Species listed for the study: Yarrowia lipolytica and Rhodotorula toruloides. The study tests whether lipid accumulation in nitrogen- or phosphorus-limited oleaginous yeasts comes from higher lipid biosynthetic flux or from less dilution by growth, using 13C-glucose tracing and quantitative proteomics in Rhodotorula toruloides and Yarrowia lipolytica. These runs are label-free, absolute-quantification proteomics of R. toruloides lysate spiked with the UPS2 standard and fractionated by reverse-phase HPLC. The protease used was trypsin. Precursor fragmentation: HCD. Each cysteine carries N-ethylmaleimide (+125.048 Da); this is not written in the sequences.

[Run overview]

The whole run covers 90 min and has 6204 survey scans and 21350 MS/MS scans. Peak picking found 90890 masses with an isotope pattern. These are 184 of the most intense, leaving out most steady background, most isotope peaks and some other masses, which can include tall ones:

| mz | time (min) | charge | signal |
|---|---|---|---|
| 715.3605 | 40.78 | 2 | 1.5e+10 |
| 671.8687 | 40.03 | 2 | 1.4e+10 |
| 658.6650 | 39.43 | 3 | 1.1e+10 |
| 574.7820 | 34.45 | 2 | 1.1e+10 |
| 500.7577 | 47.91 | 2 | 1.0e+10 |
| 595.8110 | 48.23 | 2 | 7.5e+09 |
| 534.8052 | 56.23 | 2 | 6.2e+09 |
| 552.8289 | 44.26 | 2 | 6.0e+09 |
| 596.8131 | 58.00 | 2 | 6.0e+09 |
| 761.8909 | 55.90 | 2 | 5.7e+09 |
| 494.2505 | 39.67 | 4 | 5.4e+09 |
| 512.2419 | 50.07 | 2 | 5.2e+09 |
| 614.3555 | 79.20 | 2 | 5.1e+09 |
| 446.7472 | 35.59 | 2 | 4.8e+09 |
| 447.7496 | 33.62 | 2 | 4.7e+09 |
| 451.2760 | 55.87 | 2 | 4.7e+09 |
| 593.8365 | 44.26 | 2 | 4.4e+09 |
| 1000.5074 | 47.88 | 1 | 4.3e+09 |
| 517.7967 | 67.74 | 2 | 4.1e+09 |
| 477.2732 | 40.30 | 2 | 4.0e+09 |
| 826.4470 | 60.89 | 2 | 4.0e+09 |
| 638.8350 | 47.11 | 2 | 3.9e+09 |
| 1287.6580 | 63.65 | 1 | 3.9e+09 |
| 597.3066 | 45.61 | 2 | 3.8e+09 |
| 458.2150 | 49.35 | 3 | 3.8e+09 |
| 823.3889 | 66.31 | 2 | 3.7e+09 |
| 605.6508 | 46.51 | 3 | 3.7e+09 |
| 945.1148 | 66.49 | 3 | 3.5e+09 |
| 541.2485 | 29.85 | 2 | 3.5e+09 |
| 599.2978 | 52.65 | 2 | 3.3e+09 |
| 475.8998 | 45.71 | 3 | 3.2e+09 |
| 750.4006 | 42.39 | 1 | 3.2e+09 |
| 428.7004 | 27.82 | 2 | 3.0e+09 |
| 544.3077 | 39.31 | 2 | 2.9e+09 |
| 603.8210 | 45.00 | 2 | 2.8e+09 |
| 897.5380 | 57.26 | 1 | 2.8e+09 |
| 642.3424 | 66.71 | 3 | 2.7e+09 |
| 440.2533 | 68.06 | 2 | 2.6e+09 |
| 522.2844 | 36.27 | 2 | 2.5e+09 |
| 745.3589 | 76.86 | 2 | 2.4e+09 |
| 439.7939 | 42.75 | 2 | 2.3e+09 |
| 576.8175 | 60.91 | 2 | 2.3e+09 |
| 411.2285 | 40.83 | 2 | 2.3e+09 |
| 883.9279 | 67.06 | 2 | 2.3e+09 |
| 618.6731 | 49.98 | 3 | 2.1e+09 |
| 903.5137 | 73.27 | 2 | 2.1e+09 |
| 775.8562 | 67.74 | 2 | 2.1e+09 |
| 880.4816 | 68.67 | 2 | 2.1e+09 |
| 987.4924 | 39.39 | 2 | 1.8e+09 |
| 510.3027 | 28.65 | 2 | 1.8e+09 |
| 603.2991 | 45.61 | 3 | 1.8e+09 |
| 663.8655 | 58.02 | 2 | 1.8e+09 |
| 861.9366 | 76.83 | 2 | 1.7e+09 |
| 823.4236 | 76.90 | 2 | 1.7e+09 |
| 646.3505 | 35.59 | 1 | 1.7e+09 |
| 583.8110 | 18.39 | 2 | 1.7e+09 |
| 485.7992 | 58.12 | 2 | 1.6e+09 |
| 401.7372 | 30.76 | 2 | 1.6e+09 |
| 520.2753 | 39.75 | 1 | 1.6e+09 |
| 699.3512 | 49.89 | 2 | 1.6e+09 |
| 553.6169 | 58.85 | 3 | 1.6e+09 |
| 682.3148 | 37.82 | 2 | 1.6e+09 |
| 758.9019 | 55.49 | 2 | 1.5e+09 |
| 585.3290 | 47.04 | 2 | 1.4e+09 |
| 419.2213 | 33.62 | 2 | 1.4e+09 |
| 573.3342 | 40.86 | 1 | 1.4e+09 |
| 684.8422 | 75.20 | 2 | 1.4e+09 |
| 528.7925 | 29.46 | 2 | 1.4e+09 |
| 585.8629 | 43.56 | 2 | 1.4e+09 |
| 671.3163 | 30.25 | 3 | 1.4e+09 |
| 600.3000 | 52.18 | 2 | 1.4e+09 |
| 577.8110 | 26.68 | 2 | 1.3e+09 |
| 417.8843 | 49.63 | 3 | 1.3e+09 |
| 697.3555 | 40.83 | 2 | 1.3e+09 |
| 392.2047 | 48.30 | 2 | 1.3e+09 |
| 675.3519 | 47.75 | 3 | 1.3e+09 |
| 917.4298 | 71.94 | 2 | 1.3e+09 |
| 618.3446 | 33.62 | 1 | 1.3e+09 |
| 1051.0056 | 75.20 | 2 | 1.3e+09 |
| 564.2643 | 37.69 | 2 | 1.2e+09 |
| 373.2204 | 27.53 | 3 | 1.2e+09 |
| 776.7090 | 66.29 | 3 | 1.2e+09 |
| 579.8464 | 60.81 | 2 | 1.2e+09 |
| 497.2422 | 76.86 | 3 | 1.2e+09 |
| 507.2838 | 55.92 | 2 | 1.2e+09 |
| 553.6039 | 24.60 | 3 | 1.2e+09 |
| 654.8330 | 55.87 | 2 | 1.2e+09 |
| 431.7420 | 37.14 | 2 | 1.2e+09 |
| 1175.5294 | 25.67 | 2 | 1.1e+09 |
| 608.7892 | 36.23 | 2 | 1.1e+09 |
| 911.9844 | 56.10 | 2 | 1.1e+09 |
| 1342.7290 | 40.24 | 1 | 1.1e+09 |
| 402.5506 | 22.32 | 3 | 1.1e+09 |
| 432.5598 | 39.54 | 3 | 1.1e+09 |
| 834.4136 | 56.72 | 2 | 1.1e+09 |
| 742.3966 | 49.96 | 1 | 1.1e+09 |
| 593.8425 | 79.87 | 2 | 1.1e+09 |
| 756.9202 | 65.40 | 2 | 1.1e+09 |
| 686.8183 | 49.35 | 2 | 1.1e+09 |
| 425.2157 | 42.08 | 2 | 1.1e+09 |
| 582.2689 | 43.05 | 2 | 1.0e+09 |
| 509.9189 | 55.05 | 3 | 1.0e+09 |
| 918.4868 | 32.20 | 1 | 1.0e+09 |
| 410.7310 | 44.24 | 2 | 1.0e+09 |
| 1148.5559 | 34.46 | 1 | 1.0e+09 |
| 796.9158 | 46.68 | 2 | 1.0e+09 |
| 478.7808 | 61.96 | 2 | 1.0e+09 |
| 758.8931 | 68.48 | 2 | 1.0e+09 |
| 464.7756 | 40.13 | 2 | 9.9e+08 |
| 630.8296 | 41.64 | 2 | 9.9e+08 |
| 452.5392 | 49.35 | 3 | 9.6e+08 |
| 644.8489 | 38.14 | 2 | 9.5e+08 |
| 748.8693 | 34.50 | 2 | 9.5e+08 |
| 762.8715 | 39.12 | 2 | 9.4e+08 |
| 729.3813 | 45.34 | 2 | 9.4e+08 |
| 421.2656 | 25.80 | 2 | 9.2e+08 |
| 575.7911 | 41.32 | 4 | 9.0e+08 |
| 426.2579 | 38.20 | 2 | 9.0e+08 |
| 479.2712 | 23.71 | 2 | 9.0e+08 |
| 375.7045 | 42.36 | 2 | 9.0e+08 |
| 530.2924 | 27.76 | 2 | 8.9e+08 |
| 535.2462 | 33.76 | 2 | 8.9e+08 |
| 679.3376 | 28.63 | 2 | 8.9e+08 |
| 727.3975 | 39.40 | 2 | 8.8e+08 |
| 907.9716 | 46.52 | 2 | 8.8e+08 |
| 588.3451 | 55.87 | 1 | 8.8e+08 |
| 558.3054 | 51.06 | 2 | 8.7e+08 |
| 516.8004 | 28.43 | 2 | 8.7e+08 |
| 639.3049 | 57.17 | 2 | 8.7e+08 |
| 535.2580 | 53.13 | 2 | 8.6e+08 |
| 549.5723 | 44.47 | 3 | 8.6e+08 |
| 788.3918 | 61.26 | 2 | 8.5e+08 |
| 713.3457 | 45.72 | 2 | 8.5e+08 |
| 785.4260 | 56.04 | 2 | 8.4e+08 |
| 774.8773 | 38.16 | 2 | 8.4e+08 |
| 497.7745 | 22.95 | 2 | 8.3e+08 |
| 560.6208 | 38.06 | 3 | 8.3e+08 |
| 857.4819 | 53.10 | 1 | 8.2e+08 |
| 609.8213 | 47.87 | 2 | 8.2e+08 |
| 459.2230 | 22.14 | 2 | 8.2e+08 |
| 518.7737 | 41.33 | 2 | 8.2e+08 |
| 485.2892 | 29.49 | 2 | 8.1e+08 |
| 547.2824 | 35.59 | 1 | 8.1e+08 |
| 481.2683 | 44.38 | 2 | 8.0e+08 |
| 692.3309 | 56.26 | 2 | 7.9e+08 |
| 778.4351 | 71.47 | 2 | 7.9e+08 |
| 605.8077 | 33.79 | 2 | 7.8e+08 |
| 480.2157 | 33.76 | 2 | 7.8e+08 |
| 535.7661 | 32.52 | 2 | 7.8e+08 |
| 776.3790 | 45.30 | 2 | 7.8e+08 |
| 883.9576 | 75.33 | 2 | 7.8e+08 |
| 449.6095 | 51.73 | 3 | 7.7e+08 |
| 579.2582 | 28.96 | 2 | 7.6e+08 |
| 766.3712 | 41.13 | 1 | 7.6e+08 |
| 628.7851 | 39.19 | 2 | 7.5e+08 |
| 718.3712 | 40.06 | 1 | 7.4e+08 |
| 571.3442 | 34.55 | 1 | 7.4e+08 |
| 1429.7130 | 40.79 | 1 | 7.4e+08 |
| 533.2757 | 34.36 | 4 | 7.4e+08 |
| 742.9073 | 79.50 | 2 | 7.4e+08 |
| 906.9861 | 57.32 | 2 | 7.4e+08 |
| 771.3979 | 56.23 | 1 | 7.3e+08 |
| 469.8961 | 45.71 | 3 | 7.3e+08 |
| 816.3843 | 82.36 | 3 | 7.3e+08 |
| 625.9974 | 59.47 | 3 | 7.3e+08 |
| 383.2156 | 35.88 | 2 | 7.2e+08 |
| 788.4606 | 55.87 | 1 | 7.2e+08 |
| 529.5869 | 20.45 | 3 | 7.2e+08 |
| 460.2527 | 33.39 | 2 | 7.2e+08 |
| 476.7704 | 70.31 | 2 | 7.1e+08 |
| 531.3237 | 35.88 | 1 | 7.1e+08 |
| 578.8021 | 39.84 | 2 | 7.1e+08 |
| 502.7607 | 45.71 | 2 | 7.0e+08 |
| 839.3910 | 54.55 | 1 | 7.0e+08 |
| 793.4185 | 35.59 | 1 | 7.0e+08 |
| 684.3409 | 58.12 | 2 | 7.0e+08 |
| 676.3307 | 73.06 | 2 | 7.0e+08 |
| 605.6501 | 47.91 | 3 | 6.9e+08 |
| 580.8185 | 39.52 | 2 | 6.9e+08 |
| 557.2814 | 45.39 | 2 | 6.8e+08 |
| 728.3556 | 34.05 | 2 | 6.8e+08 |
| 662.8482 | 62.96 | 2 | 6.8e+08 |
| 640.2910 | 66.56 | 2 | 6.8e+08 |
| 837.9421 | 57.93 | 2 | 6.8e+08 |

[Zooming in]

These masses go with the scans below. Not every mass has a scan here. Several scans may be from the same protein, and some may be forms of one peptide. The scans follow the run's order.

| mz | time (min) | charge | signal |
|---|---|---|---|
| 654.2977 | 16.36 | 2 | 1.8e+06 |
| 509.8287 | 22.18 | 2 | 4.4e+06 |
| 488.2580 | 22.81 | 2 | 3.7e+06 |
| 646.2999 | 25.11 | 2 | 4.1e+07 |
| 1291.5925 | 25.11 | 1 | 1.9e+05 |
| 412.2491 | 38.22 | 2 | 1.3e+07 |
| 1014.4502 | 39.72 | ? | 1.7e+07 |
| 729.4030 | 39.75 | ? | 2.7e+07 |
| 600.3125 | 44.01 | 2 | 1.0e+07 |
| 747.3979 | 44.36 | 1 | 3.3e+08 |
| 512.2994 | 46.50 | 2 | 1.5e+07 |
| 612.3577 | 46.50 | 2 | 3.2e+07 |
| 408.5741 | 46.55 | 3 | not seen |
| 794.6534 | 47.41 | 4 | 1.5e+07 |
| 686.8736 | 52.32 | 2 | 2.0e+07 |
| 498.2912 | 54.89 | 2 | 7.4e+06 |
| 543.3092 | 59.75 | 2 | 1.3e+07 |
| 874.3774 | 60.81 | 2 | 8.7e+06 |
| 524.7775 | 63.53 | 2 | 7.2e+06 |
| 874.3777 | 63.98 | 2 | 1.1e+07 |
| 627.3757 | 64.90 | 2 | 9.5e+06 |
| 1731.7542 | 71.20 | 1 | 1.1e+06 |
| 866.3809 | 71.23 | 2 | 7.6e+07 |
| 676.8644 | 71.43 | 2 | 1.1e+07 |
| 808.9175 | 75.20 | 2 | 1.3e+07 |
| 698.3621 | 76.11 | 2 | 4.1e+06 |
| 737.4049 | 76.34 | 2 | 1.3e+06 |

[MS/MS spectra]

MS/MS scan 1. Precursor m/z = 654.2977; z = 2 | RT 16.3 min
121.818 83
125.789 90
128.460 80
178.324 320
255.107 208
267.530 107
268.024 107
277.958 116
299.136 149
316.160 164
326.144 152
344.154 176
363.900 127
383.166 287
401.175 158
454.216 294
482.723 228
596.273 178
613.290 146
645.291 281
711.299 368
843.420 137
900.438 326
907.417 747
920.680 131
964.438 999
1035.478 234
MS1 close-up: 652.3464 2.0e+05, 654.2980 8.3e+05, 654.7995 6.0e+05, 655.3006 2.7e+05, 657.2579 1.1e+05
Labelled peaks:
- b4-H2O, 255.107
- a5, 316.160
- b5-H2O, 326.144
- b5, 344.154
- b6-H2O, 383.166
- b6, 401.175
- y9(2+), 454.216
- y10(2+), 482.723
- y6, 596.273
- precursor-H2O(2+), 645.291
- y7, 711.299
- y9-CH4SO, 843.420
- y10-CH4SO, 900.438
- y9, 907.417
- y10, 964.438
- y11, 1035.478
Proposed sequence: AGSGAGPVDTGGM(ox)SK
Estimated probability: 90%

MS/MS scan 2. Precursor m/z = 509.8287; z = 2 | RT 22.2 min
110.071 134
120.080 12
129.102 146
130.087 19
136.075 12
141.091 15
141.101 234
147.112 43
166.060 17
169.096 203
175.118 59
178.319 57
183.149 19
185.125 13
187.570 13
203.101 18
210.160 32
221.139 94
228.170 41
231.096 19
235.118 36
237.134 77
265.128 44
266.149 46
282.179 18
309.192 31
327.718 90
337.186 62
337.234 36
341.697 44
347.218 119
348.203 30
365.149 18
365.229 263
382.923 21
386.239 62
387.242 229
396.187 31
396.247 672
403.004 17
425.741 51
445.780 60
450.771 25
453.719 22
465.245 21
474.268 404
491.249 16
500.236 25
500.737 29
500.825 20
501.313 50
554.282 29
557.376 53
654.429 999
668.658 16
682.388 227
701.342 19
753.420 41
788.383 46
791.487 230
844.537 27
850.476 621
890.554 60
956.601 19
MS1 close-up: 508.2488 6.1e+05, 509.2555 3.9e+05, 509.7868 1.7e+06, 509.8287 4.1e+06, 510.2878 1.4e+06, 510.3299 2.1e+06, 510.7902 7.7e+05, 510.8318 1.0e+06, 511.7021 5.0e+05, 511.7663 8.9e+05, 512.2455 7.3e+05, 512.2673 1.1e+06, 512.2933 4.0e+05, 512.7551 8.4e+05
Labelled peaks:
- Imm-H, 110.071
- y1, 175.118
- b2-H2O, 210.160
- b2, 228.170
- internal HP, 235.118
- internal VH, 237.134
- internal PAI, 282.179
- y6(2+), 327.718
- a3, 337.234
- b3-H2O, 347.218
- b3-NH3, 348.203
- b3, 365.229
- y7(2+), 396.247
- y8(2+), 445.780
- precursor-H2O(2+), 500.825
- precursor-NH3(2+), 501.313
- y5, 557.376
- y6, 654.429
- y7, 791.487
- b8, 844.537
- y8, 890.554
Proposed sequence: KVHPAIVVR
Estimated probability: 99%
Likely interfering peptide: APPAPQAPAAK [z=2] - y1 147.112, b2 169.096, b3 266.149, b4 337.186, y4 386.239, y7 682.388, y8 753.420, y9 850.476

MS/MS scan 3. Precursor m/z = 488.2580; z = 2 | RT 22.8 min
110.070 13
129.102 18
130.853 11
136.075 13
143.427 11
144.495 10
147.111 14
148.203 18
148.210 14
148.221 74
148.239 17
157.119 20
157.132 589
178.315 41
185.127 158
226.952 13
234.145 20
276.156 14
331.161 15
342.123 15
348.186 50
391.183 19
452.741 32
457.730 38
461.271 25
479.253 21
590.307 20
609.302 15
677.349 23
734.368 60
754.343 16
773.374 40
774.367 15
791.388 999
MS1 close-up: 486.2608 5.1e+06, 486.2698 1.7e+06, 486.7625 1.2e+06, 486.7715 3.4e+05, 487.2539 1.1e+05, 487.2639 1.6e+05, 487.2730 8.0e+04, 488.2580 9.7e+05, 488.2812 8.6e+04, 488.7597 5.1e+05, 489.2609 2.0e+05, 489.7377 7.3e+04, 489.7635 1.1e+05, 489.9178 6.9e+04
Labelled peaks:
- y1-H2O, 129.102
- y1, 147.111
- a2, 157.132
- b2, 185.127
- y2, 234.145
- y3-NH3, 331.161
- y3, 348.186
- y9(2+), 452.741
- y4, 461.271
- precursor-H2O(2+), 479.253
- y5, 590.307
- y6, 677.349
- y7, 734.368
- y8-H2O, 773.374
- y8-NH3, 774.367
- y8, 791.388
Proposed sequence: AIGGSELNSK
Estimated probability: 99%

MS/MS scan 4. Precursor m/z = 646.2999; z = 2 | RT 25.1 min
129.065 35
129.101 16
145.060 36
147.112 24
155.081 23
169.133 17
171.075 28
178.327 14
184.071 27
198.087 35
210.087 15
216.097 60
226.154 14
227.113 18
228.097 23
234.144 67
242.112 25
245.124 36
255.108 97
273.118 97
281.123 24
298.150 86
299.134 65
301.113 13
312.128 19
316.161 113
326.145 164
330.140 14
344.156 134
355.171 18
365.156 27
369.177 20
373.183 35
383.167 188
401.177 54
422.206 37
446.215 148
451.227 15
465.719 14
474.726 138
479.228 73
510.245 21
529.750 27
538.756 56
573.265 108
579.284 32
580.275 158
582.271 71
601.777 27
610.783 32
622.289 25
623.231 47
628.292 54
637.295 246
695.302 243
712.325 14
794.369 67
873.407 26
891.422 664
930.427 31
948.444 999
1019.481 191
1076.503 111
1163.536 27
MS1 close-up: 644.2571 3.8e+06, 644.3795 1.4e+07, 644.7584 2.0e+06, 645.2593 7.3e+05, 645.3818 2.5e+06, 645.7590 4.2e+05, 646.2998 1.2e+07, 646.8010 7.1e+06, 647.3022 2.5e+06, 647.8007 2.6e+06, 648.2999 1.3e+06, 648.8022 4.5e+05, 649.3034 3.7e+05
Relative to scan 1, the neutral mass is about 16.00 Da lighter. Shared peaks include scan 1's b5 and b6. Moved by the same mass, divided by the ion's charge: that scan's y6 to 580.275, y7 to 695.302, y9 to 891.422, y9(2+) to 446.215, y10 to 948.444.
Labelled peaks:
- b2, 129.065
- y1-H2O, 129.101
- internal GS, 145.060
- y1, 147.112
- internal GP, 155.081
- b3-H2O, 198.087
- b3, 216.097
- y2, 234.144
- a4, 245.124
- b4-H2O, 255.108
- b4, 273.118
- a5, 316.161
- b5-H2O, 326.145
- b5, 344.156
- internal GPVD, 369.177
- a6, 373.183
- b6-H2O, 383.167
- b6, 401.177
- y4, 422.206
- y9(2+), 446.215
- y10-H2O(2+), 465.719
- y10(2+), 474.726
- y5, 479.228
- y11(2+), 510.245
- y12-H2O(2+), 529.750
- y12(2+), 538.756
- y13-H2O(2+), 573.265
- b8-H2O, 579.284
- y6, 580.275
- y13(2+), 582.271
- y14-H2O(2+), 601.777
- y14(2+), 610.783
- precursor-H2O(2+), 637.295
- y7, 695.302
- b9, 712.325
- y8, 794.369
- y9-H2O, 873.407
- y9, 891.422
- y10-H2O, 930.427
- y10, 948.444
- y11, 1019.481
- y12, 1076.503
- y13, 1163.536
Proposed sequence: AGSGAGPVDTGGMSK
Estimated probability: 99%

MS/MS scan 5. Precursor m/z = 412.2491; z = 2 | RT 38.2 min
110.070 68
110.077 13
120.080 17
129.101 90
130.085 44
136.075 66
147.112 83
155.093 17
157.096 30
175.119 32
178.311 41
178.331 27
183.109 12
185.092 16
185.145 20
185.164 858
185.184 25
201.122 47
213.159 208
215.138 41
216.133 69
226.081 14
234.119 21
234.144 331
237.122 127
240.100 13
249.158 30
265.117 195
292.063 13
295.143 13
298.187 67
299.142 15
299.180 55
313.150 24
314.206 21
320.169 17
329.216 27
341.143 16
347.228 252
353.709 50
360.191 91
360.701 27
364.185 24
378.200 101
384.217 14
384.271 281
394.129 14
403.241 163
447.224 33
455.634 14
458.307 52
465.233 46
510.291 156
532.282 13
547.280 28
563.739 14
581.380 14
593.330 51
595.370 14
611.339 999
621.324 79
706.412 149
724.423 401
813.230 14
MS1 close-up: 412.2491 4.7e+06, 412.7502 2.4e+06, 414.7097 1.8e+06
Labelled peaks:
- y1-H2O, 129.101
- y1-NH3, 130.085
- Imm-Y, 136.075
- y1, 147.112
- a2, 185.164
- internal LS, 201.122
- b2, 213.159
- internal LT, 215.138
- y2-H2O, 216.133
- y2, 234.144
- internal TY-CO, 237.122
- internal TY, 265.117
- b3, 314.206
- y3-H2O, 329.216
- y3, 347.228
- y6-H2O(2+), 353.709
- internal LTY-H2O, 360.191
- internal YLS, 364.185
- internal LTY, 378.200
- precursor-H2O(2+), 403.241
- internal TYLS, 465.233
- y4, 510.291
- y5-H2O, 593.330
- y5, 611.339
- y6-H2O, 706.412
- y6, 724.423
Proposed sequence: VLTYLSK
Estimated probability: 99%

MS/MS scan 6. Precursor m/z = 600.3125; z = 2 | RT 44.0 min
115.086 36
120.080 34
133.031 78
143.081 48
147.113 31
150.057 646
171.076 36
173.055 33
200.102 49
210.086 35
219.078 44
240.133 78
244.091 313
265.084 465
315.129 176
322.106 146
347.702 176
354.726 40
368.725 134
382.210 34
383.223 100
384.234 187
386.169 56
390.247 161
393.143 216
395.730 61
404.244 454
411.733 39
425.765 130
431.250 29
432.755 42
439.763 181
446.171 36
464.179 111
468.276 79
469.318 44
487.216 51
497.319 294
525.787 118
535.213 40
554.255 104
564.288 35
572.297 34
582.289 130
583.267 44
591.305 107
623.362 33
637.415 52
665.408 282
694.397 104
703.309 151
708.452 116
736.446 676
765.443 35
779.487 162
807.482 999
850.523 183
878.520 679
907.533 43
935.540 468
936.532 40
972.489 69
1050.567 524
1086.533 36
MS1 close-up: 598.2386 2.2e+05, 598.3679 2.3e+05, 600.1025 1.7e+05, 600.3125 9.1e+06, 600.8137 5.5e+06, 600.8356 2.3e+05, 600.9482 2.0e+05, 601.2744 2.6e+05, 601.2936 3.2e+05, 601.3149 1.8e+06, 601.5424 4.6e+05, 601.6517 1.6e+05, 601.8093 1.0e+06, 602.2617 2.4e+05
Labelled peaks:
- internal AA-CO, 115.086
- internal AA, 143.081
- y1, 150.057
- internal GD, 173.055
- internal AAG, 200.102
- internal PAA, 240.133
- internal AGD, 244.091
- y2, 265.084
- internal AAGD, 315.129
- y3, 322.106
- b7(2+), 368.725
- internal PAAAA, 382.210
- b3, 384.234
- y4, 393.143
- b8-NH3(2+), 395.730
- b8(2+), 404.244
- b9-NH3(2+), 431.250
- b9(2+), 439.763
- y5-H2O, 446.171
- y5, 464.179
- b10(2+), 468.276
- b4, 497.319
- b11(2+), 525.787
- y6, 535.213
- precursor-H2O(2+), 591.305
- a6, 637.415
- b6, 665.408
- y8, 703.309
- a7, 708.452
- b7, 736.446
- a8, 779.487
- b8, 807.482
- a9, 850.523
- b9, 878.520
- b10, 935.540
- y10, 972.489
- b11, 1050.567
- y11, 1086.533
Proposed sequence: LNRLPAAAAGDM
Estimated probability: 99%

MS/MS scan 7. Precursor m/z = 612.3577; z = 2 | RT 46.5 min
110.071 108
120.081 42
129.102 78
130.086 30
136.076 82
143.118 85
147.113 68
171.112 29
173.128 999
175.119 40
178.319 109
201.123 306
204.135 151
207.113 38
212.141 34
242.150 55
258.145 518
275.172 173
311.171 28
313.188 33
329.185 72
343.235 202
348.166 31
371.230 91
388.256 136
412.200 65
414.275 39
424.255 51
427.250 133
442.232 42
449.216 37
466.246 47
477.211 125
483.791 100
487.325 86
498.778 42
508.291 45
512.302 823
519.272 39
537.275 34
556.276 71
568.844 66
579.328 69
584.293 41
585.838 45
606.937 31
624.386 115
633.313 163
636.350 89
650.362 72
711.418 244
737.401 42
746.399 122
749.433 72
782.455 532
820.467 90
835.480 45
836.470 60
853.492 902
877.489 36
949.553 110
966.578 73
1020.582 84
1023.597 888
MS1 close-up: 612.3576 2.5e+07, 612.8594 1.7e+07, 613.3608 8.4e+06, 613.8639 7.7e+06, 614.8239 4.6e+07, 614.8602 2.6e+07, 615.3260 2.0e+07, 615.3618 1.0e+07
Labelled peaks:
- Imm-H, 110.071
- y1-H2O, 129.102
- y1-NH3, 130.086
- internal IG-CO, 143.118
- y1, 147.113
- internal IG, 171.112
- a2, 173.128
- b2, 201.123
- y2, 204.135
- internal GLA, 242.150
- b3, 258.145
- y3, 275.172
- internal GLAA, 313.188
- a4, 343.235
- b4, 371.230
- y4, 388.256
- b5-H2O, 424.255
- y9(2+), 427.250
- y10(2+), 483.791
- y5, 487.325
- y11(2+), 512.302
- y12(2+), 568.844
- y6, 624.386
- y7, 711.418
- b8, 737.401
- y8, 782.455
- y9-H2O, 835.480
- b9, 836.470
- y9, 853.492
- b10, 949.553
- y10, 966.578
- b11, 1020.582
- y11, 1023.597
Proposed sequence: SIGLAASHVLAGK
Estimated probability: 99%

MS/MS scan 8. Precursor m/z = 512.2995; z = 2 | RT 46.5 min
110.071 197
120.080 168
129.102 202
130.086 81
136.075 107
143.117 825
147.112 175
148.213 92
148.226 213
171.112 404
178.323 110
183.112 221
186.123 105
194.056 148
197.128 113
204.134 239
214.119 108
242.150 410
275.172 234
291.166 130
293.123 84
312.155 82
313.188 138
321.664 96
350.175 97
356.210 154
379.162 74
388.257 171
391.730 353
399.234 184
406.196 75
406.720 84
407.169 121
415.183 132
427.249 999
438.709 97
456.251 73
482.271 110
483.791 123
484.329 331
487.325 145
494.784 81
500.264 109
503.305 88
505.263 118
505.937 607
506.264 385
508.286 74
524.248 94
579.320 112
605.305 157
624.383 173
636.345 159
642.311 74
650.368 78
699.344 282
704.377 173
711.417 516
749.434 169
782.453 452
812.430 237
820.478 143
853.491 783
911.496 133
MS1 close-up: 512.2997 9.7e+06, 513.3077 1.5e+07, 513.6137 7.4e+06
Compared with scan 7, the neutral mass is about 200.12 Da lighter. The two peak together, so the shorter may have broken off the longer in the ion source. Shared peaks include that scan's y4, y5, y6, y7, y8, y9, y9(2+) and y10(2+). Shifted by that mass: that scan's b4 to 171.112 (b2 here), b9 to 636.345 (b7 here), b10 to 749.434 (b8 here), b11 to 820.478 (b9 here).
Labelled peaks:
- Imm-H, 110.071
- y1-H2O, 129.102
- y1-NH3, 130.086
- a2, 143.117
- y1, 147.112
- b2, 171.112
- y2-H2O, 186.123
- y2, 204.134
- b3, 242.150
- y3, 275.172
- b4, 313.188
- y7(2+), 356.210
- y4, 388.257
- y8(2+), 391.730
- y9(2+), 427.249
- y10(2+), 483.791
- y5, 487.325
- y6, 624.383
- b7, 636.345
- y7, 711.417
- b8, 749.434
- y8, 782.453
- b9, 820.478
- y9, 853.491
Proposed sequence: GLAASHVLAGK
Estimated probability: 99%

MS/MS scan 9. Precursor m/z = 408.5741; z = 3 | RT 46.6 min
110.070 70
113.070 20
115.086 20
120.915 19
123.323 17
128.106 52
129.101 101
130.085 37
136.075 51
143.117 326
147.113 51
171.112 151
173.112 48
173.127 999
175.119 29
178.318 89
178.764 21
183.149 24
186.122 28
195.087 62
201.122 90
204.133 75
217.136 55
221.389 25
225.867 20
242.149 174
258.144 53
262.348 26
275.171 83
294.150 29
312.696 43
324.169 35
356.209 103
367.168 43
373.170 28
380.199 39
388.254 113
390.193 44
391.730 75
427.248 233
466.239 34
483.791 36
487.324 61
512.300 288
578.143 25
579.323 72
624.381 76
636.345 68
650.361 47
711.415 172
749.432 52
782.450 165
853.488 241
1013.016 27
Same neutral mass as scan 7, at another charge and at about the same time. The peaks in common include that scan's y5, y6, y7, y8, y9, y9(2+), y10(2+) and y11(2+).
Labelled peaks:
- Imm-H, 110.070
- y1-H2O, 129.101
- y1-NH3, 130.085
- internal IG-CO, 143.117
- y1, 147.113
- internal IG, 171.112
- a2, 173.127
- y2-H2O, 186.122
- b2, 201.122
- y2, 204.133
- internal GLA, 242.149
- b3, 258.144
- y3, 275.171
- y6(2+), 312.696
- internal SHV, 324.169
- y7(2+), 356.209
- y4, 388.254
- y8(2+), 391.730
- y9(2+), 427.248
- y10(2+), 483.791
- y5, 487.324
- y11(2+), 512.300
- y6, 624.381
- y7, 711.415
- y8, 782.450
- y9, 853.488
Proposed sequence: SIGLAASHVLAGK
Estimated probability: 99%

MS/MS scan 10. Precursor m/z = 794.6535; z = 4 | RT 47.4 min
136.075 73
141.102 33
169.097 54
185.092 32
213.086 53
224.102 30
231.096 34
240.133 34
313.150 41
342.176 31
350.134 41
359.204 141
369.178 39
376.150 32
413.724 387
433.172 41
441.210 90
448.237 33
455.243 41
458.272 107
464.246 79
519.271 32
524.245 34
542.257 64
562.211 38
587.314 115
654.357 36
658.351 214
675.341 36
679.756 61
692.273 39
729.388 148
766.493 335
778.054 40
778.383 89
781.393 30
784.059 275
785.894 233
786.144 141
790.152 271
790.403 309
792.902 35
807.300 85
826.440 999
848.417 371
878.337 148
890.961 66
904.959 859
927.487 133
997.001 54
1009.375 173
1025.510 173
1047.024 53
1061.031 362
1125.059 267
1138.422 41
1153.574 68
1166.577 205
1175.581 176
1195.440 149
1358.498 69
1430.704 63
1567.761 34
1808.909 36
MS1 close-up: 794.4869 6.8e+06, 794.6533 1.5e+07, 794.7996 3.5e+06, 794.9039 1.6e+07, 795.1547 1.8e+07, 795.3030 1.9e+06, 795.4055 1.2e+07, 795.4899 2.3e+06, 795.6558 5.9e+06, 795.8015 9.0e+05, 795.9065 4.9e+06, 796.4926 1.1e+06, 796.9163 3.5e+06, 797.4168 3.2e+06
Labelled peaks: none
Proposed sequence: unassigned

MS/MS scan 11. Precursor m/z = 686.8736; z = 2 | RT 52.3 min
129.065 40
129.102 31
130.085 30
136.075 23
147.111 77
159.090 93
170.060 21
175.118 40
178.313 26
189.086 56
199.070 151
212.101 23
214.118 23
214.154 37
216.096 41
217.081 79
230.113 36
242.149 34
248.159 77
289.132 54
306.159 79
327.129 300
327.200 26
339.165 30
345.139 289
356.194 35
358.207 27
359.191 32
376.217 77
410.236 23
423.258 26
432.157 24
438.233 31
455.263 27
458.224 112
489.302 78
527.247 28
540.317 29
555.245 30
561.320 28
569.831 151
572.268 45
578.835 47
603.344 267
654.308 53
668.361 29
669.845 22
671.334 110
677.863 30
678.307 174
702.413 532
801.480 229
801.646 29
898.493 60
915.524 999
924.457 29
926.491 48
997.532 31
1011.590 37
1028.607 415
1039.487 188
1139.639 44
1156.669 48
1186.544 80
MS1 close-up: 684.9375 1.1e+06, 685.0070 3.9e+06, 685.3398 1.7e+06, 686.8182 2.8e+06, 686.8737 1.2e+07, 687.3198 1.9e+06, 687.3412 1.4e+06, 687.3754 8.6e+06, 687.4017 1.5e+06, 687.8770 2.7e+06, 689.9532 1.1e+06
Labelled peaks:
- y1-H2O, 129.102
- y1-NH3, 130.085
- y1, 147.111
- a2, 189.086
- b2-H2O, 199.070
- internal TQ-H2O, 212.101
- internal NV, 214.118
- internal QI-CO, 214.154
- b2, 217.081
- internal TQ, 230.113
- internal QI, 242.149
- y2, 248.159
- b3-H2O, 327.129
- internal INV, 327.200
- b3, 345.139
- internal QIN, 356.194
- y3-H2O, 358.207
- y3-NH3, 359.191
- y3, 376.217
- internal QINV, 455.263
- b4, 458.224
- y4, 489.302
- b5-NH3, 555.245
- y10-H2O(2+), 569.831
- b5, 572.268
- y10(2+), 578.835
- y5, 603.344
- b6-NH3, 654.308
- b6, 671.334
- precursor-H2O(2+), 677.863
- y6, 702.413
- y7, 801.480
- y8-NH3, 898.493
- y8, 915.524
- b9, 997.532
- y9-NH3, 1011.590
- y9, 1028.607
- y10-NH3, 1139.639
- y10, 1156.669
Proposed sequence: DTQINVVNLQTK
Estimated probability: 99%

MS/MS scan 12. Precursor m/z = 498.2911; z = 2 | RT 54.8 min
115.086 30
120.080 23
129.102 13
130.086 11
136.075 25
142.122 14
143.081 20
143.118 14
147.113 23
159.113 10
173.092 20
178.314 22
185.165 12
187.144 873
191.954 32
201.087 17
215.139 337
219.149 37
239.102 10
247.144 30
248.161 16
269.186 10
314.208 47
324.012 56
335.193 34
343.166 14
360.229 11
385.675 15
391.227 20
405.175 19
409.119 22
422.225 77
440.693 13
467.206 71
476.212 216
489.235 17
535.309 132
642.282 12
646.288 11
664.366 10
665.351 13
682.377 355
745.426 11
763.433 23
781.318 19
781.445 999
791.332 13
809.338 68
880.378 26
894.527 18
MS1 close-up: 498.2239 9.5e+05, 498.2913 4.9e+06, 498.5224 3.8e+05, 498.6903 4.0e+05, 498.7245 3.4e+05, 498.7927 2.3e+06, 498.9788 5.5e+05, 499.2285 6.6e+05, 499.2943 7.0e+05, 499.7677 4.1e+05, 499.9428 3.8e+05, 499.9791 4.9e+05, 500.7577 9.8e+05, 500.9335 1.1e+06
Labelled peaks:
- Imm-F, 120.080
- y1-H2O, 129.102
- y1-NH3, 130.086
- y1, 147.113
- a2, 187.144
- b2, 215.139
- internal VF-CO, 219.149
- internal VF, 247.144
- y2, 248.161
- b3, 314.208
- y3, 335.193
- internal IVF, 360.229
- y7(2+), 391.227
- y4, 422.225
- y5, 535.309
- y6-H2O, 664.366
- y6-NH3, 665.351
- y6, 682.377
- y7-H2O, 763.433
- y7, 781.445
- y8, 894.527
Proposed sequence: TIVFLSSTK
Estimated probability: 99%

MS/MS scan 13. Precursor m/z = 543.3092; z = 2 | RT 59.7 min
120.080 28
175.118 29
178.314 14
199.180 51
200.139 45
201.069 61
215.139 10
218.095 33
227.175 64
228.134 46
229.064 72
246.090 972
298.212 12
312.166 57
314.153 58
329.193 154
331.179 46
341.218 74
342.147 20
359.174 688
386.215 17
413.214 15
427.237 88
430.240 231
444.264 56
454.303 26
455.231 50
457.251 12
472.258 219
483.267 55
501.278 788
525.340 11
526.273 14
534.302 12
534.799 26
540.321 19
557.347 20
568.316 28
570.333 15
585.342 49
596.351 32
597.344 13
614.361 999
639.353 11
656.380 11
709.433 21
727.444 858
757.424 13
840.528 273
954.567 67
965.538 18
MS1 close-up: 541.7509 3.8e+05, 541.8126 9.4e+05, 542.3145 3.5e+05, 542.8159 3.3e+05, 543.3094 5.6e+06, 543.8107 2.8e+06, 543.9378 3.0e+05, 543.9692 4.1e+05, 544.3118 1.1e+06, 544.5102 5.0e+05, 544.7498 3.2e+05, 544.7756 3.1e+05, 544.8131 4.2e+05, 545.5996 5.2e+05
Labelled peaks:
- y1, 175.118
- internal IL-CO, 199.180
- internal NI-CO, 200.139
- a2, 218.095
- internal IL, 227.175
- internal NI, 228.134
- b2-NH3, 229.064
- b2, 246.090
- internal LIA, 298.212
- y3-NH3, 312.166
- y3, 329.193
- a3, 331.179
- internal NIL, 341.218
- b3-NH3, 342.147
- b3, 359.174
- y4-NH3, 413.214
- y4, 430.240
- a4, 444.264
- internal NILI, 454.303
- b4-NH3, 455.231
- b4, 472.258
- y5-H2O, 483.267
- y5, 501.278
- precursor-H2O(2+), 534.302
- precursor-NH3(2+), 534.799
- a5, 557.347
- b5-NH3, 568.316
- b5, 585.342
- y6-H2O, 596.351
- y6, 614.361
- b6-NH3, 639.353
- b6, 656.380
- y7-H2O, 709.433
- y7, 727.444
- b7, 757.424
- y8, 840.528
- y9, 954.567
Proposed sequence: MNILIATPGR
Estimated probability: 99%

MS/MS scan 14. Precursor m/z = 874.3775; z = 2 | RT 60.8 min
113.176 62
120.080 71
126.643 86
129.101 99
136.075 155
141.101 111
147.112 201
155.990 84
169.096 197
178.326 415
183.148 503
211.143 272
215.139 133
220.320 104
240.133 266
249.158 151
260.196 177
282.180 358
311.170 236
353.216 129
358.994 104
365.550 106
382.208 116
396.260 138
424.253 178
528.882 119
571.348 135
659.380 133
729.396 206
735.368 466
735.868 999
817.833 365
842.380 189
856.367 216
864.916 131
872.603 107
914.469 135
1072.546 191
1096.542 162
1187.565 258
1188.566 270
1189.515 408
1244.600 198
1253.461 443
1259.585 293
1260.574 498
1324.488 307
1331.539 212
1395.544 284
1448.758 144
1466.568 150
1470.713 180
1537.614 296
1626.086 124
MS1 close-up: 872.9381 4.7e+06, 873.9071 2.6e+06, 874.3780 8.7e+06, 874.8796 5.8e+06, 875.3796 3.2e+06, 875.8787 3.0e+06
Labelled peaks:
- y1-H2O, 129.101
- y1, 147.112
- a2, 183.148
- b2, 211.143
- internal PAA, 240.133
- b3, 282.180
- internal PAAA, 311.170
- b4, 353.216
- internal PAAAA, 382.208
- a5, 396.260
- b5, 424.253
- y14(2+), 817.833
- precursor-CH4SO(2+), 842.380
- y9, 1253.461
- y10, 1324.488
- y11-CH4SO, 1331.539
- y11, 1395.544
- y12, 1466.568
- y13, 1537.614
Proposed sequence: LPAAAAGDM(ox)CMCTVK
Estimated probability: 55%
Other contenders: LPAAAAGDMCM(ox)CTVK (40%)
The fragments leave the site open.

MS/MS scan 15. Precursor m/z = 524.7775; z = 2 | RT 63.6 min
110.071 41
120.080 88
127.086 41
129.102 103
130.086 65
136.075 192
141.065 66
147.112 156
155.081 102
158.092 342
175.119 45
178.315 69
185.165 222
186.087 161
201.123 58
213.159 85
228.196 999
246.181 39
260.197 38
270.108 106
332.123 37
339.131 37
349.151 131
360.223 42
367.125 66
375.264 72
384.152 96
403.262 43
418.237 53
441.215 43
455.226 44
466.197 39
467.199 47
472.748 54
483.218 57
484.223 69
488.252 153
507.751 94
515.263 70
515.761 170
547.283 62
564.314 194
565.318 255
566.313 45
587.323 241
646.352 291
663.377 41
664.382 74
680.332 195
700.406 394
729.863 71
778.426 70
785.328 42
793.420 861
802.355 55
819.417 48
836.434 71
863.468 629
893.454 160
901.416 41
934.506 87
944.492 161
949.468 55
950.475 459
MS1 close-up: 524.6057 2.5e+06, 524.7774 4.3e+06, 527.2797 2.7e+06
Labelled peaks:
- y1-H2O, 129.102
- y1-NH3, 130.086
- Imm-Y, 136.075
- y1, 147.112
- a2, 158.092
- b2, 186.087
- y2, 260.197
- b3-NH3, 332.123
- b3, 349.151
- internal LVC, 441.215
- y3, 488.252
- y4, 587.323
- y5, 700.406
- y6, 863.468
- y7, 934.506
Proposed sequence: NAYLVCLK
Estimated probability: 99%

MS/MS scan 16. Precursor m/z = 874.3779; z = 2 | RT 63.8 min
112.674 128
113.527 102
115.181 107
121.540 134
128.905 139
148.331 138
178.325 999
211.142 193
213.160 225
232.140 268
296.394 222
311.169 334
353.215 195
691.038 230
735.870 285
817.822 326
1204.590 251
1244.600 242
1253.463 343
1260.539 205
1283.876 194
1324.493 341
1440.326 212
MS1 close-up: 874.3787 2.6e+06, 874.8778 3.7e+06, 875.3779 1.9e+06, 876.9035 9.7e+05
Labelled peaks:
- b2, 211.142
- internal PAAA, 311.169
- b4, 353.215
- y14(2+), 817.822
- y9, 1253.463
- y10, 1324.493
Proposed sequence: LPAAAAGDM(ox)CMCTVK
Estimated probability: 45%
Other contenders: LPAAAAGDMCM(ox)CTVK (45%)
The fragments leave the site open.

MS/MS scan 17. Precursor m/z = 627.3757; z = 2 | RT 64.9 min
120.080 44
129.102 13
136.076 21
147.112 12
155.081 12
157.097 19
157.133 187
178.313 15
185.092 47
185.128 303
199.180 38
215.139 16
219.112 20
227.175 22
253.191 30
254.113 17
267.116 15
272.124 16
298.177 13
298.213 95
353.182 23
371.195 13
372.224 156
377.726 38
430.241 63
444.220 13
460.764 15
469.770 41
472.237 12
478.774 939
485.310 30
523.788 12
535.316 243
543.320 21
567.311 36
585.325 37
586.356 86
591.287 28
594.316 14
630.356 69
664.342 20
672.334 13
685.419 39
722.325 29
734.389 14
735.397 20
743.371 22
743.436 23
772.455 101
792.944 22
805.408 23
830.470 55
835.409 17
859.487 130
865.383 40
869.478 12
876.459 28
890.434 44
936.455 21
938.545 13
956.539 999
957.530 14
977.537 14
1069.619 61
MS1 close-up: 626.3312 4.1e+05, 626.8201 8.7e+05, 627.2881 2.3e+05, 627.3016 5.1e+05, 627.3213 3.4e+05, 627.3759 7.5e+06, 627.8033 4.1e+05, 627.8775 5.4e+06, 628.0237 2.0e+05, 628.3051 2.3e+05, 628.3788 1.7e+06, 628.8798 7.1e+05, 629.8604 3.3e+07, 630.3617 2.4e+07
Labelled peaks:
- y1-H2O, 129.102
- y1, 147.112
- internal PG, 155.081
- internal PS-CO, 157.097
- a2, 157.133
- internal PS, 185.092
- b2, 185.128
- internal II-CO, 199.180
- internal TL, 215.139
- internal II, 227.175
- internal PSS-H2O, 254.113
- internal PSS, 272.124
- internal IPS, 298.177
- b3, 298.213
- internal PSSV, 371.195
- y4, 372.224
- y8-H2O(2+), 377.726
- y10-H2O(2+), 469.770
- internal PSSVT, 472.237
- y10(2+), 478.774
- y5, 485.310
- y11(2+), 535.316
- internal PSSVTL, 585.325
- y6, 586.356
- y7, 685.419
- y8, 772.455
- y9, 859.487
- y10, 956.539
- y11, 1069.619
Proposed sequence: AIIPSSVTLPGAK
Estimated probability: 99%

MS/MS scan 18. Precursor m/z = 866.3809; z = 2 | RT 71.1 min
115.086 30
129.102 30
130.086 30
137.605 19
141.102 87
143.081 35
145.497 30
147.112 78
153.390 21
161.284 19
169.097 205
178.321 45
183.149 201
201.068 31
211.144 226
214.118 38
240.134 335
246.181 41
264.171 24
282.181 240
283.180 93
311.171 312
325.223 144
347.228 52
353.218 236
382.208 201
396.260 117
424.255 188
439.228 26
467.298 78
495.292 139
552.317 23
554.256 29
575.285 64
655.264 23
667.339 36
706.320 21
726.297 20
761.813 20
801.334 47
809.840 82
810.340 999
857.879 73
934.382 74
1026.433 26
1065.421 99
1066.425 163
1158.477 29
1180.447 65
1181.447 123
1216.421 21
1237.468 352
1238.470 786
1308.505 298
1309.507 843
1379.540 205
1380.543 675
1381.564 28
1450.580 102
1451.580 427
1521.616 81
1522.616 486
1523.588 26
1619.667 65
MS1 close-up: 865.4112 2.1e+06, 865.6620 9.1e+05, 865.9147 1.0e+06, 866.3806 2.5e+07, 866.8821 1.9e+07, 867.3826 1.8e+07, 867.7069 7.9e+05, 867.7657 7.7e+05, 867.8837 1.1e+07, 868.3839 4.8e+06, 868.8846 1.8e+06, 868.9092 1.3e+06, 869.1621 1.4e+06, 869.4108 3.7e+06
Labelled peaks:
- y1-H2O, 129.102
- y1-NH3, 130.086
- y1, 147.112
- a2, 183.149
- b2, 211.144
- internal AAA, 214.118
- internal PAA, 240.134
- y2, 246.181
- b3-H2O, 264.171
- b3, 282.181
- internal PAAA, 311.171
- a4, 325.223
- y3, 347.228
- b4, 353.218
- internal PAAAA, 382.208
- a5, 396.260
- b5, 424.255
- internal PAAAAG, 439.228
- a6, 467.298
- b6, 495.292
- b7, 552.317
- y4, 575.285
- b8, 667.339
- y5, 706.320
- y14(2+), 809.840
- y6, 934.382
- b10, 1026.433
- y7, 1065.421
- y8, 1180.447
- y9, 1237.468
- y10, 1308.505
- y11, 1379.540
- y12, 1450.580
- y13, 1521.616
Proposed sequence: LPAAAAGDMCMCTVK
Estimated probability: 99%

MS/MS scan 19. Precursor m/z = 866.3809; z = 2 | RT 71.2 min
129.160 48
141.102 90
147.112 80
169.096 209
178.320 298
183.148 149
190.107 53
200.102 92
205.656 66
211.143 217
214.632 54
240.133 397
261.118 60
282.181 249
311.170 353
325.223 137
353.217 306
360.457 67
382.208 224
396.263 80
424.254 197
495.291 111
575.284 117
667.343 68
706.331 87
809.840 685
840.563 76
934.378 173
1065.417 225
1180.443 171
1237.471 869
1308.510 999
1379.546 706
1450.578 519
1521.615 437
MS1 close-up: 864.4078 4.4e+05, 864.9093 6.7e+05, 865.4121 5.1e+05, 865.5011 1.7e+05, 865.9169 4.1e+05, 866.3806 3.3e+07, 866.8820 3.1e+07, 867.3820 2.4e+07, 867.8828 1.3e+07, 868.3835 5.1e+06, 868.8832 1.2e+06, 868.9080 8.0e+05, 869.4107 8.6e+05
Same precursor as scan 18 and at about the same time. Shared peaks include that scan's y7, y8, y9, y10, y11, y12, y13 and y14(2+).
Labelled peaks:
- internal PA-CO, 141.102
- y1, 147.112
- internal PA, 169.096
- a2, 183.148
- internal AAG, 200.102
- b2, 211.143
- internal PAA, 240.133
- b3, 282.181
- internal PAAA, 311.170
- a4, 325.223
- b4, 353.217
- internal PAAAA, 382.208
- b5, 424.254
- b6, 495.291
- y4, 575.284
- b8, 667.343
- y5, 706.331
- y14(2+), 809.840
- y6, 934.378
- y7, 1065.417
- y8, 1180.443
- y9, 1237.471
- y10, 1308.510
- y11, 1379.546
- y12, 1450.578
- y13, 1521.615
Proposed sequence: LPAAAAGDMCMCTVK
Estimated probability: 99%

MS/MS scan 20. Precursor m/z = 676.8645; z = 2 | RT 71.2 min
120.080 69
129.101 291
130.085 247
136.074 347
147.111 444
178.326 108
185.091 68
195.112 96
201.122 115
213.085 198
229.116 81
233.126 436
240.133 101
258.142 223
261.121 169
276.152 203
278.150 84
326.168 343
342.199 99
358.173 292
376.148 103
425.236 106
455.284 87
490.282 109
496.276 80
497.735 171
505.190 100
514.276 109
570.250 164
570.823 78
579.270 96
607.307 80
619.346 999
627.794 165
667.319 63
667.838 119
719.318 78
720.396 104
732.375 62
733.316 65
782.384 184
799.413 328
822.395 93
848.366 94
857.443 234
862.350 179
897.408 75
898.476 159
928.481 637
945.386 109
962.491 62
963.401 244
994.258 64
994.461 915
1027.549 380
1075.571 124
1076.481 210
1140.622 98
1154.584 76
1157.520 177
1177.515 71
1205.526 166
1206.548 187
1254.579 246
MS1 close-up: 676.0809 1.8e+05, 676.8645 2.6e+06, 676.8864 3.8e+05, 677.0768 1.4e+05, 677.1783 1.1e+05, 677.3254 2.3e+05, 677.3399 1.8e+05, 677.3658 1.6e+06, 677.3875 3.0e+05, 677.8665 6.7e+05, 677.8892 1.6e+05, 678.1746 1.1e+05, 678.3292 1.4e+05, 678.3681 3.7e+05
Labelled peaks:
- y1-H2O, 129.101
- y1-NH3, 130.085
- y1, 147.111
- a2, 185.091
- b2, 213.085
- y2-NH3, 261.121
- y2, 278.150
- b3, 326.168
- b4, 425.236
- b5, 496.276
- y9(2+), 514.276
- y10(2+), 570.823
- y5, 607.307
- y11(2+), 619.346
- y6, 720.396
- y7, 857.443
- y8, 928.481
- b9, 962.491
- y9, 1027.549
- b10, 1075.571
- y10, 1140.622
Proposed sequence: DPIVAHISELMK
Estimated probability: 99%

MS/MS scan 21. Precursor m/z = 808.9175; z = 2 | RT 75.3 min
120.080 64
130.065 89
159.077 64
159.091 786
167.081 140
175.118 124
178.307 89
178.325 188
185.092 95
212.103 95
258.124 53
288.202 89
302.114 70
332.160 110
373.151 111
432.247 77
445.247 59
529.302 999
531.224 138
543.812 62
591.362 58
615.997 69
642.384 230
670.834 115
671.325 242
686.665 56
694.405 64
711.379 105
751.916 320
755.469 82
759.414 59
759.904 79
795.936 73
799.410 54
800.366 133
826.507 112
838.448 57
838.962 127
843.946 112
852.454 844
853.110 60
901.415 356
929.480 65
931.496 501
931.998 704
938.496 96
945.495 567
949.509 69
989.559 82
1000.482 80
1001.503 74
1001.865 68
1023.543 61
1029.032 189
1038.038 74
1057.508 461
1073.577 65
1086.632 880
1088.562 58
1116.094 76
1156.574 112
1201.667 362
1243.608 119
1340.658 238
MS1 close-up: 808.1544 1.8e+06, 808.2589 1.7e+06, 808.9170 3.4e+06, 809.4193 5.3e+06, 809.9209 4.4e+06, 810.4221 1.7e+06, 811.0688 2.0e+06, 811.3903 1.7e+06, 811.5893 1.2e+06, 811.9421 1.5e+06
Labelled peaks:
- b2, 159.077
- Imm-W, 159.091
- b3-H2O, 212.103
- internal PYA, 332.160
- internal AWD, 373.151
- y4, 432.247
- internal PYAI, 445.247
- y5, 529.302
- b5, 531.224
- y10(2+), 543.812
- y6, 642.384
- y7, 755.469
- y8, 826.507
- y9, 989.559
- y10, 1086.632
- b10, 1088.562
- y11, 1201.667
Proposed sequence: ASAWDPYAILPPSTK
Estimated probability: 99%

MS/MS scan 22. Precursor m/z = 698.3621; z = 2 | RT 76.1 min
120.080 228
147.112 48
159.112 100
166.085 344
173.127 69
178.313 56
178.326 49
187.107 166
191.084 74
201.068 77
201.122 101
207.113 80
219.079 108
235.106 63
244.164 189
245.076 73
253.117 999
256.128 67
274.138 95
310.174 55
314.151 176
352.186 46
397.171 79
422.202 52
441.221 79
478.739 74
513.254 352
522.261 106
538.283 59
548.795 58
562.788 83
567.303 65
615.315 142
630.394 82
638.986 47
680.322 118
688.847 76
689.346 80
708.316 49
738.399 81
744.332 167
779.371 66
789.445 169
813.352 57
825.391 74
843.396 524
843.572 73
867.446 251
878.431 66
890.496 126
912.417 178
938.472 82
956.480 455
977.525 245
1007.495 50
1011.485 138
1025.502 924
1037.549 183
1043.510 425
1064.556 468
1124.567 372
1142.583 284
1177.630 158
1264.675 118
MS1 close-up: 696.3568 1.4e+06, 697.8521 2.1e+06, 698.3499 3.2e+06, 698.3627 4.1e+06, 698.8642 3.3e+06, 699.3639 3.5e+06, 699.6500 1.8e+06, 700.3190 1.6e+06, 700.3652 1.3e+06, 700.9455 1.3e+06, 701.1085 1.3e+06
Labelled peaks:
- Imm-F, 120.080
- y1, 147.112
- a2, 191.084
- b2-H2O, 201.068
- b2, 219.079
- y2, 244.164
- b3-H2O, 314.151
- precursor-H2O(2+), 689.346
- y7, 789.445
- y8, 890.496
- y9, 977.525
- y10, 1064.556
- y11, 1177.630
- y12, 1264.675
Proposed sequence: MSLSSTFDVALPK
Estimated probability: 99%

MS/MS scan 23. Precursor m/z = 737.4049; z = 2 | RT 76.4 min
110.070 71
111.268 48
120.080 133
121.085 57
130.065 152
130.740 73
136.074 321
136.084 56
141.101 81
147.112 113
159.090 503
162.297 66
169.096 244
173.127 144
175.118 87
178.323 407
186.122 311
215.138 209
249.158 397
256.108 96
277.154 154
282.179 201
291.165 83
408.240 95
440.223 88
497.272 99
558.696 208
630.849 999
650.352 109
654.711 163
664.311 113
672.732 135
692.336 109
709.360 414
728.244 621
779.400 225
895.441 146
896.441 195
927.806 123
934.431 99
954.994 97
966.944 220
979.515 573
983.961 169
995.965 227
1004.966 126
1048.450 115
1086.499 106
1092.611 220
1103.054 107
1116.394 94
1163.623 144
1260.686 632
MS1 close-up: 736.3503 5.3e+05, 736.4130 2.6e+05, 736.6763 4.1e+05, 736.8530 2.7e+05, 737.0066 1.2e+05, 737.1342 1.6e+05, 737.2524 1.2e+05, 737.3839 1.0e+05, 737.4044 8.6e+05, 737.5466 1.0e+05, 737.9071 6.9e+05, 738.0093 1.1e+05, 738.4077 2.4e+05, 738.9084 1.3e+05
Labelled peaks:
- Imm-Y, 136.074
- y1, 175.118
- a2, 186.122
- internal PAI, 282.179
- y11(2+), 630.849
- y5, 650.352
- y6, 779.400
- y8, 979.515
- y9, 1092.611
- y10, 1163.623
- y11, 1260.686
Proposed sequence: NVPAISIEAYLQR
Estimated probability: 95%

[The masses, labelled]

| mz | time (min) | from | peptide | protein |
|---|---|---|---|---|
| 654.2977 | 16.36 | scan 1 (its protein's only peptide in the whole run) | AGSGAGPVDTGGM(ox)SK | Phosphatidylinositol-glycan biosynthesis class S protein-domain containing protein (A0A0K3CAQ4) (rests on one peptide) |
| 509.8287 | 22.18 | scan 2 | KVHPAIVVR | 60S ribosomal protein l23 (A0A061AUT5) |
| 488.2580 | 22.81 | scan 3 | AIGGSELNSK | Superkiller protein 3 (A0A2T0A0J2) |
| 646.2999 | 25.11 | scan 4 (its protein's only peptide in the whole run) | AGSGAGPVDTGGMSK | Phosphatidylinositol-glycan biosynthesis class S protein-domain containing protein (A0A0K3CAQ4) (rests on one peptide) |
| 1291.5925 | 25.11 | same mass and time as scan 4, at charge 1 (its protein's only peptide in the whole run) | AGSGAGPVDTGGMSK | Phosphatidylinositol-glycan biosynthesis class S protein-domain containing protein (A0A0K3CAQ4) (rests on one peptide) |
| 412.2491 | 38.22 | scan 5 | VLTYLSK | Superkiller protein 3 (A0A2T0A0J2) |
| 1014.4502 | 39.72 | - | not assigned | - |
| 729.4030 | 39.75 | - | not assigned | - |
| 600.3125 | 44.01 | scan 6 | LNRLPAAAAGDM | 60S ribosomal protein l23 (A0A061AUT5) |
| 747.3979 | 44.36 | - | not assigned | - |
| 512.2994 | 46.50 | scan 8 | GLAASHVLAGK | BY PROTMAP: gi|472582429|gb|EMS20115.1| neutral amino acid permease [Rhodosporidium toruloides NP11] gi|647402443|emb|CDR48697.1| RHTO0S19e02674g1_1 [Rhodosporidium toruloides] (A0A0K3CLH5) |
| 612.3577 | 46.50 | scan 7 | SIGLAASHVLAGK | BY PROTMAP: gi|472582429|gb|EMS20115.1| neutral amino acid permease [Rhodosporidium toruloides NP11] gi|647402443|emb|CDR48697.1| RHTO0S19e02674g1_1 [Rhodosporidium toruloides] (A0A0K3CLH5) |
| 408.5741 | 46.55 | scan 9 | SIGLAASHVLAGK | BY PROTMAP: gi|472582429|gb|EMS20115.1| neutral amino acid permease [Rhodosporidium toruloides NP11] gi|647402443|emb|CDR48697.1| RHTO0S19e02674g1_1 [Rhodosporidium toruloides] (A0A0K3CLH5) |
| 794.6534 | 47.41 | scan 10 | not assigned | - |
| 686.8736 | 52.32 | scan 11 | DTQINVVNLQTK | BY PROTMAP: gi|342319338|gb|EGU11287.1| Alpha-ketoglutarate-dependent sulfonate dioxygenase [Rhodotorula glutinis ATCC 204091] (A0A0K3CB48) |
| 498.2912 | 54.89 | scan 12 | TIVFLSSTK | ATP-dependent RNA helicase (A0A0K3C7L1) |
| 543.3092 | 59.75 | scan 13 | MNILIATPGR | ATP-dependent RNA helicase (A0A0K3C7L1) |
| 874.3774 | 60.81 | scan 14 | LPAAAAGDM(ox)CMCTVK (site uncertain) | 60S ribosomal protein l23 (A0A061AUT5) |
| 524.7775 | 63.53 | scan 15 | NAYLVCLK | BY PROTMAP: gi|472586464|gb|EMS23992.1| MHYT domain signaling protein [Rhodosporidium toruloides NP11] gi|647397447|emb|CDR40447.1| RHTO0S05e03642g1_1 [Rhodosporidium toruloides] (A0A0K3CK61) |
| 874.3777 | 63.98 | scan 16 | LPAAAAGDM(ox)CMCTVK (site uncertain) | 60S ribosomal protein l23 (A0A061AUT5) |
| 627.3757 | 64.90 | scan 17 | AIIPSSVTLPGAK | BY PROTMAP: gi|472586464|gb|EMS23992.1| MHYT domain signaling protein [Rhodosporidium toruloides NP11] gi|647397447|emb|CDR40447.1| RHTO0S05e03642g1_1 [Rhodosporidium toruloides] (A0A0K3CK61) |
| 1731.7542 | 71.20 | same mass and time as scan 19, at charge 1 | LPAAAAGDMCMCTVK | 60S ribosomal protein l23 (A0A061AUT5) |
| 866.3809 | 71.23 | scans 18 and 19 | LPAAAAGDMCMCTVK | 60S ribosomal protein l23 (A0A061AUT5) |
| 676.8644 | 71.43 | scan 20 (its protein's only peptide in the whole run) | DPIVAHISELMK | FGENESH: predicted gene_12.71 protein (A0A0K3CNK4) (rests on one peptide) |
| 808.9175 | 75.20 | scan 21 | ASAWDPYAILPPSTK | BY PROTMAP: gi|342319338|gb|EGU11287.1| Alpha-ketoglutarate-dependent sulfonate dioxygenase [Rhodotorula glutinis ATCC 204091] (A0A0K3CB48) |
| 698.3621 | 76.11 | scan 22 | MSLSSTFDVALPK | BY PROTMAP: gi|472586464|gb|EMS23992.1| MHYT domain signaling protein [Rhodosporidium toruloides NP11] gi|647397447|emb|CDR40447.1| RHTO0S05e03642g1_1 [Rhodosporidium toruloides] (A0A0K3CK61) |
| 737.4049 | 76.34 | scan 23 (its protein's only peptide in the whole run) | NVPAISIEAYLQR | BY PROTMAP: gi|472583666|gb|EMS21290.1| protein of cyclin PHO80-like protein family [Rhodosporidium toruloides NP11] gi|647403290|emb|CDR49432.1| RHTO0S26e01640g1_1 [Rhodosporidium toruloides] (A0A0K3CD95) (rests on one peptide) |

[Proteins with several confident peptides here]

- Scans 2, 6, 14, 16, 18 and 19: 3 peptides of 60S ribosomal protein l23 (FGENESH: predicted gene_9.274, A0A061AUT5). These scans cover residues 50-67 and 76-84 of its 141 residues.
- Scans 3 and 5: 2 peptides of Superkiller protein 3 (AAT19DRAFT_10385, A0A2T0A0J2). These scans cover residues 776-785 and 953-959 of its 1571 residues.
- Scans 7, 8 and 9: 2 peptides of BY PROTMAP: gi|472582429|gb|EMS20115.1| neutral amino acid permease [Rhodosporidium toruloides NP11] gi|647402443|emb|CDR48697.1| RHTO0S19e02674g1_1 [Rhodosporidium toruloides] (FGENESH: predicted gene_13.205, A0A0K3CLH5). These scans cover residues 144-156 of its 473 residues.
- Scans 11 and 21: 2 peptides of BY PROTMAP: gi|342319338|gb|EGU11287.1| Alpha-ketoglutarate-dependent sulfonate dioxygenase [Rhodotorula glutinis ATCC 204091] (FGENESH: predicted gene_1.222, A0A0K3CB48). These scans cover residues 25-39 and 201-212 of its 766 residues.
- Scans 12 and 13: 2 peptides of ATP-dependent RNA helicase (FGENESH: predicted gene_1.321, A0A0K3C7L1). These scans cover residues 169-178 and 313-321 of its 822 residues.
- Scans 15, 17 and 22: 3 peptides of BY PROTMAP: gi|472586464|gb|EMS23992.1| MHYT domain signaling protein [Rhodosporidium toruloides NP11] gi|647397447|emb|CDR40447.1| RHTO0S05e03642g1_1 [Rhodosporidium toruloides] (FGENESH: predicted gene_6.394, A0A0K3CK61). These scans cover residues 191-203 and 787-807 of its 990 residues.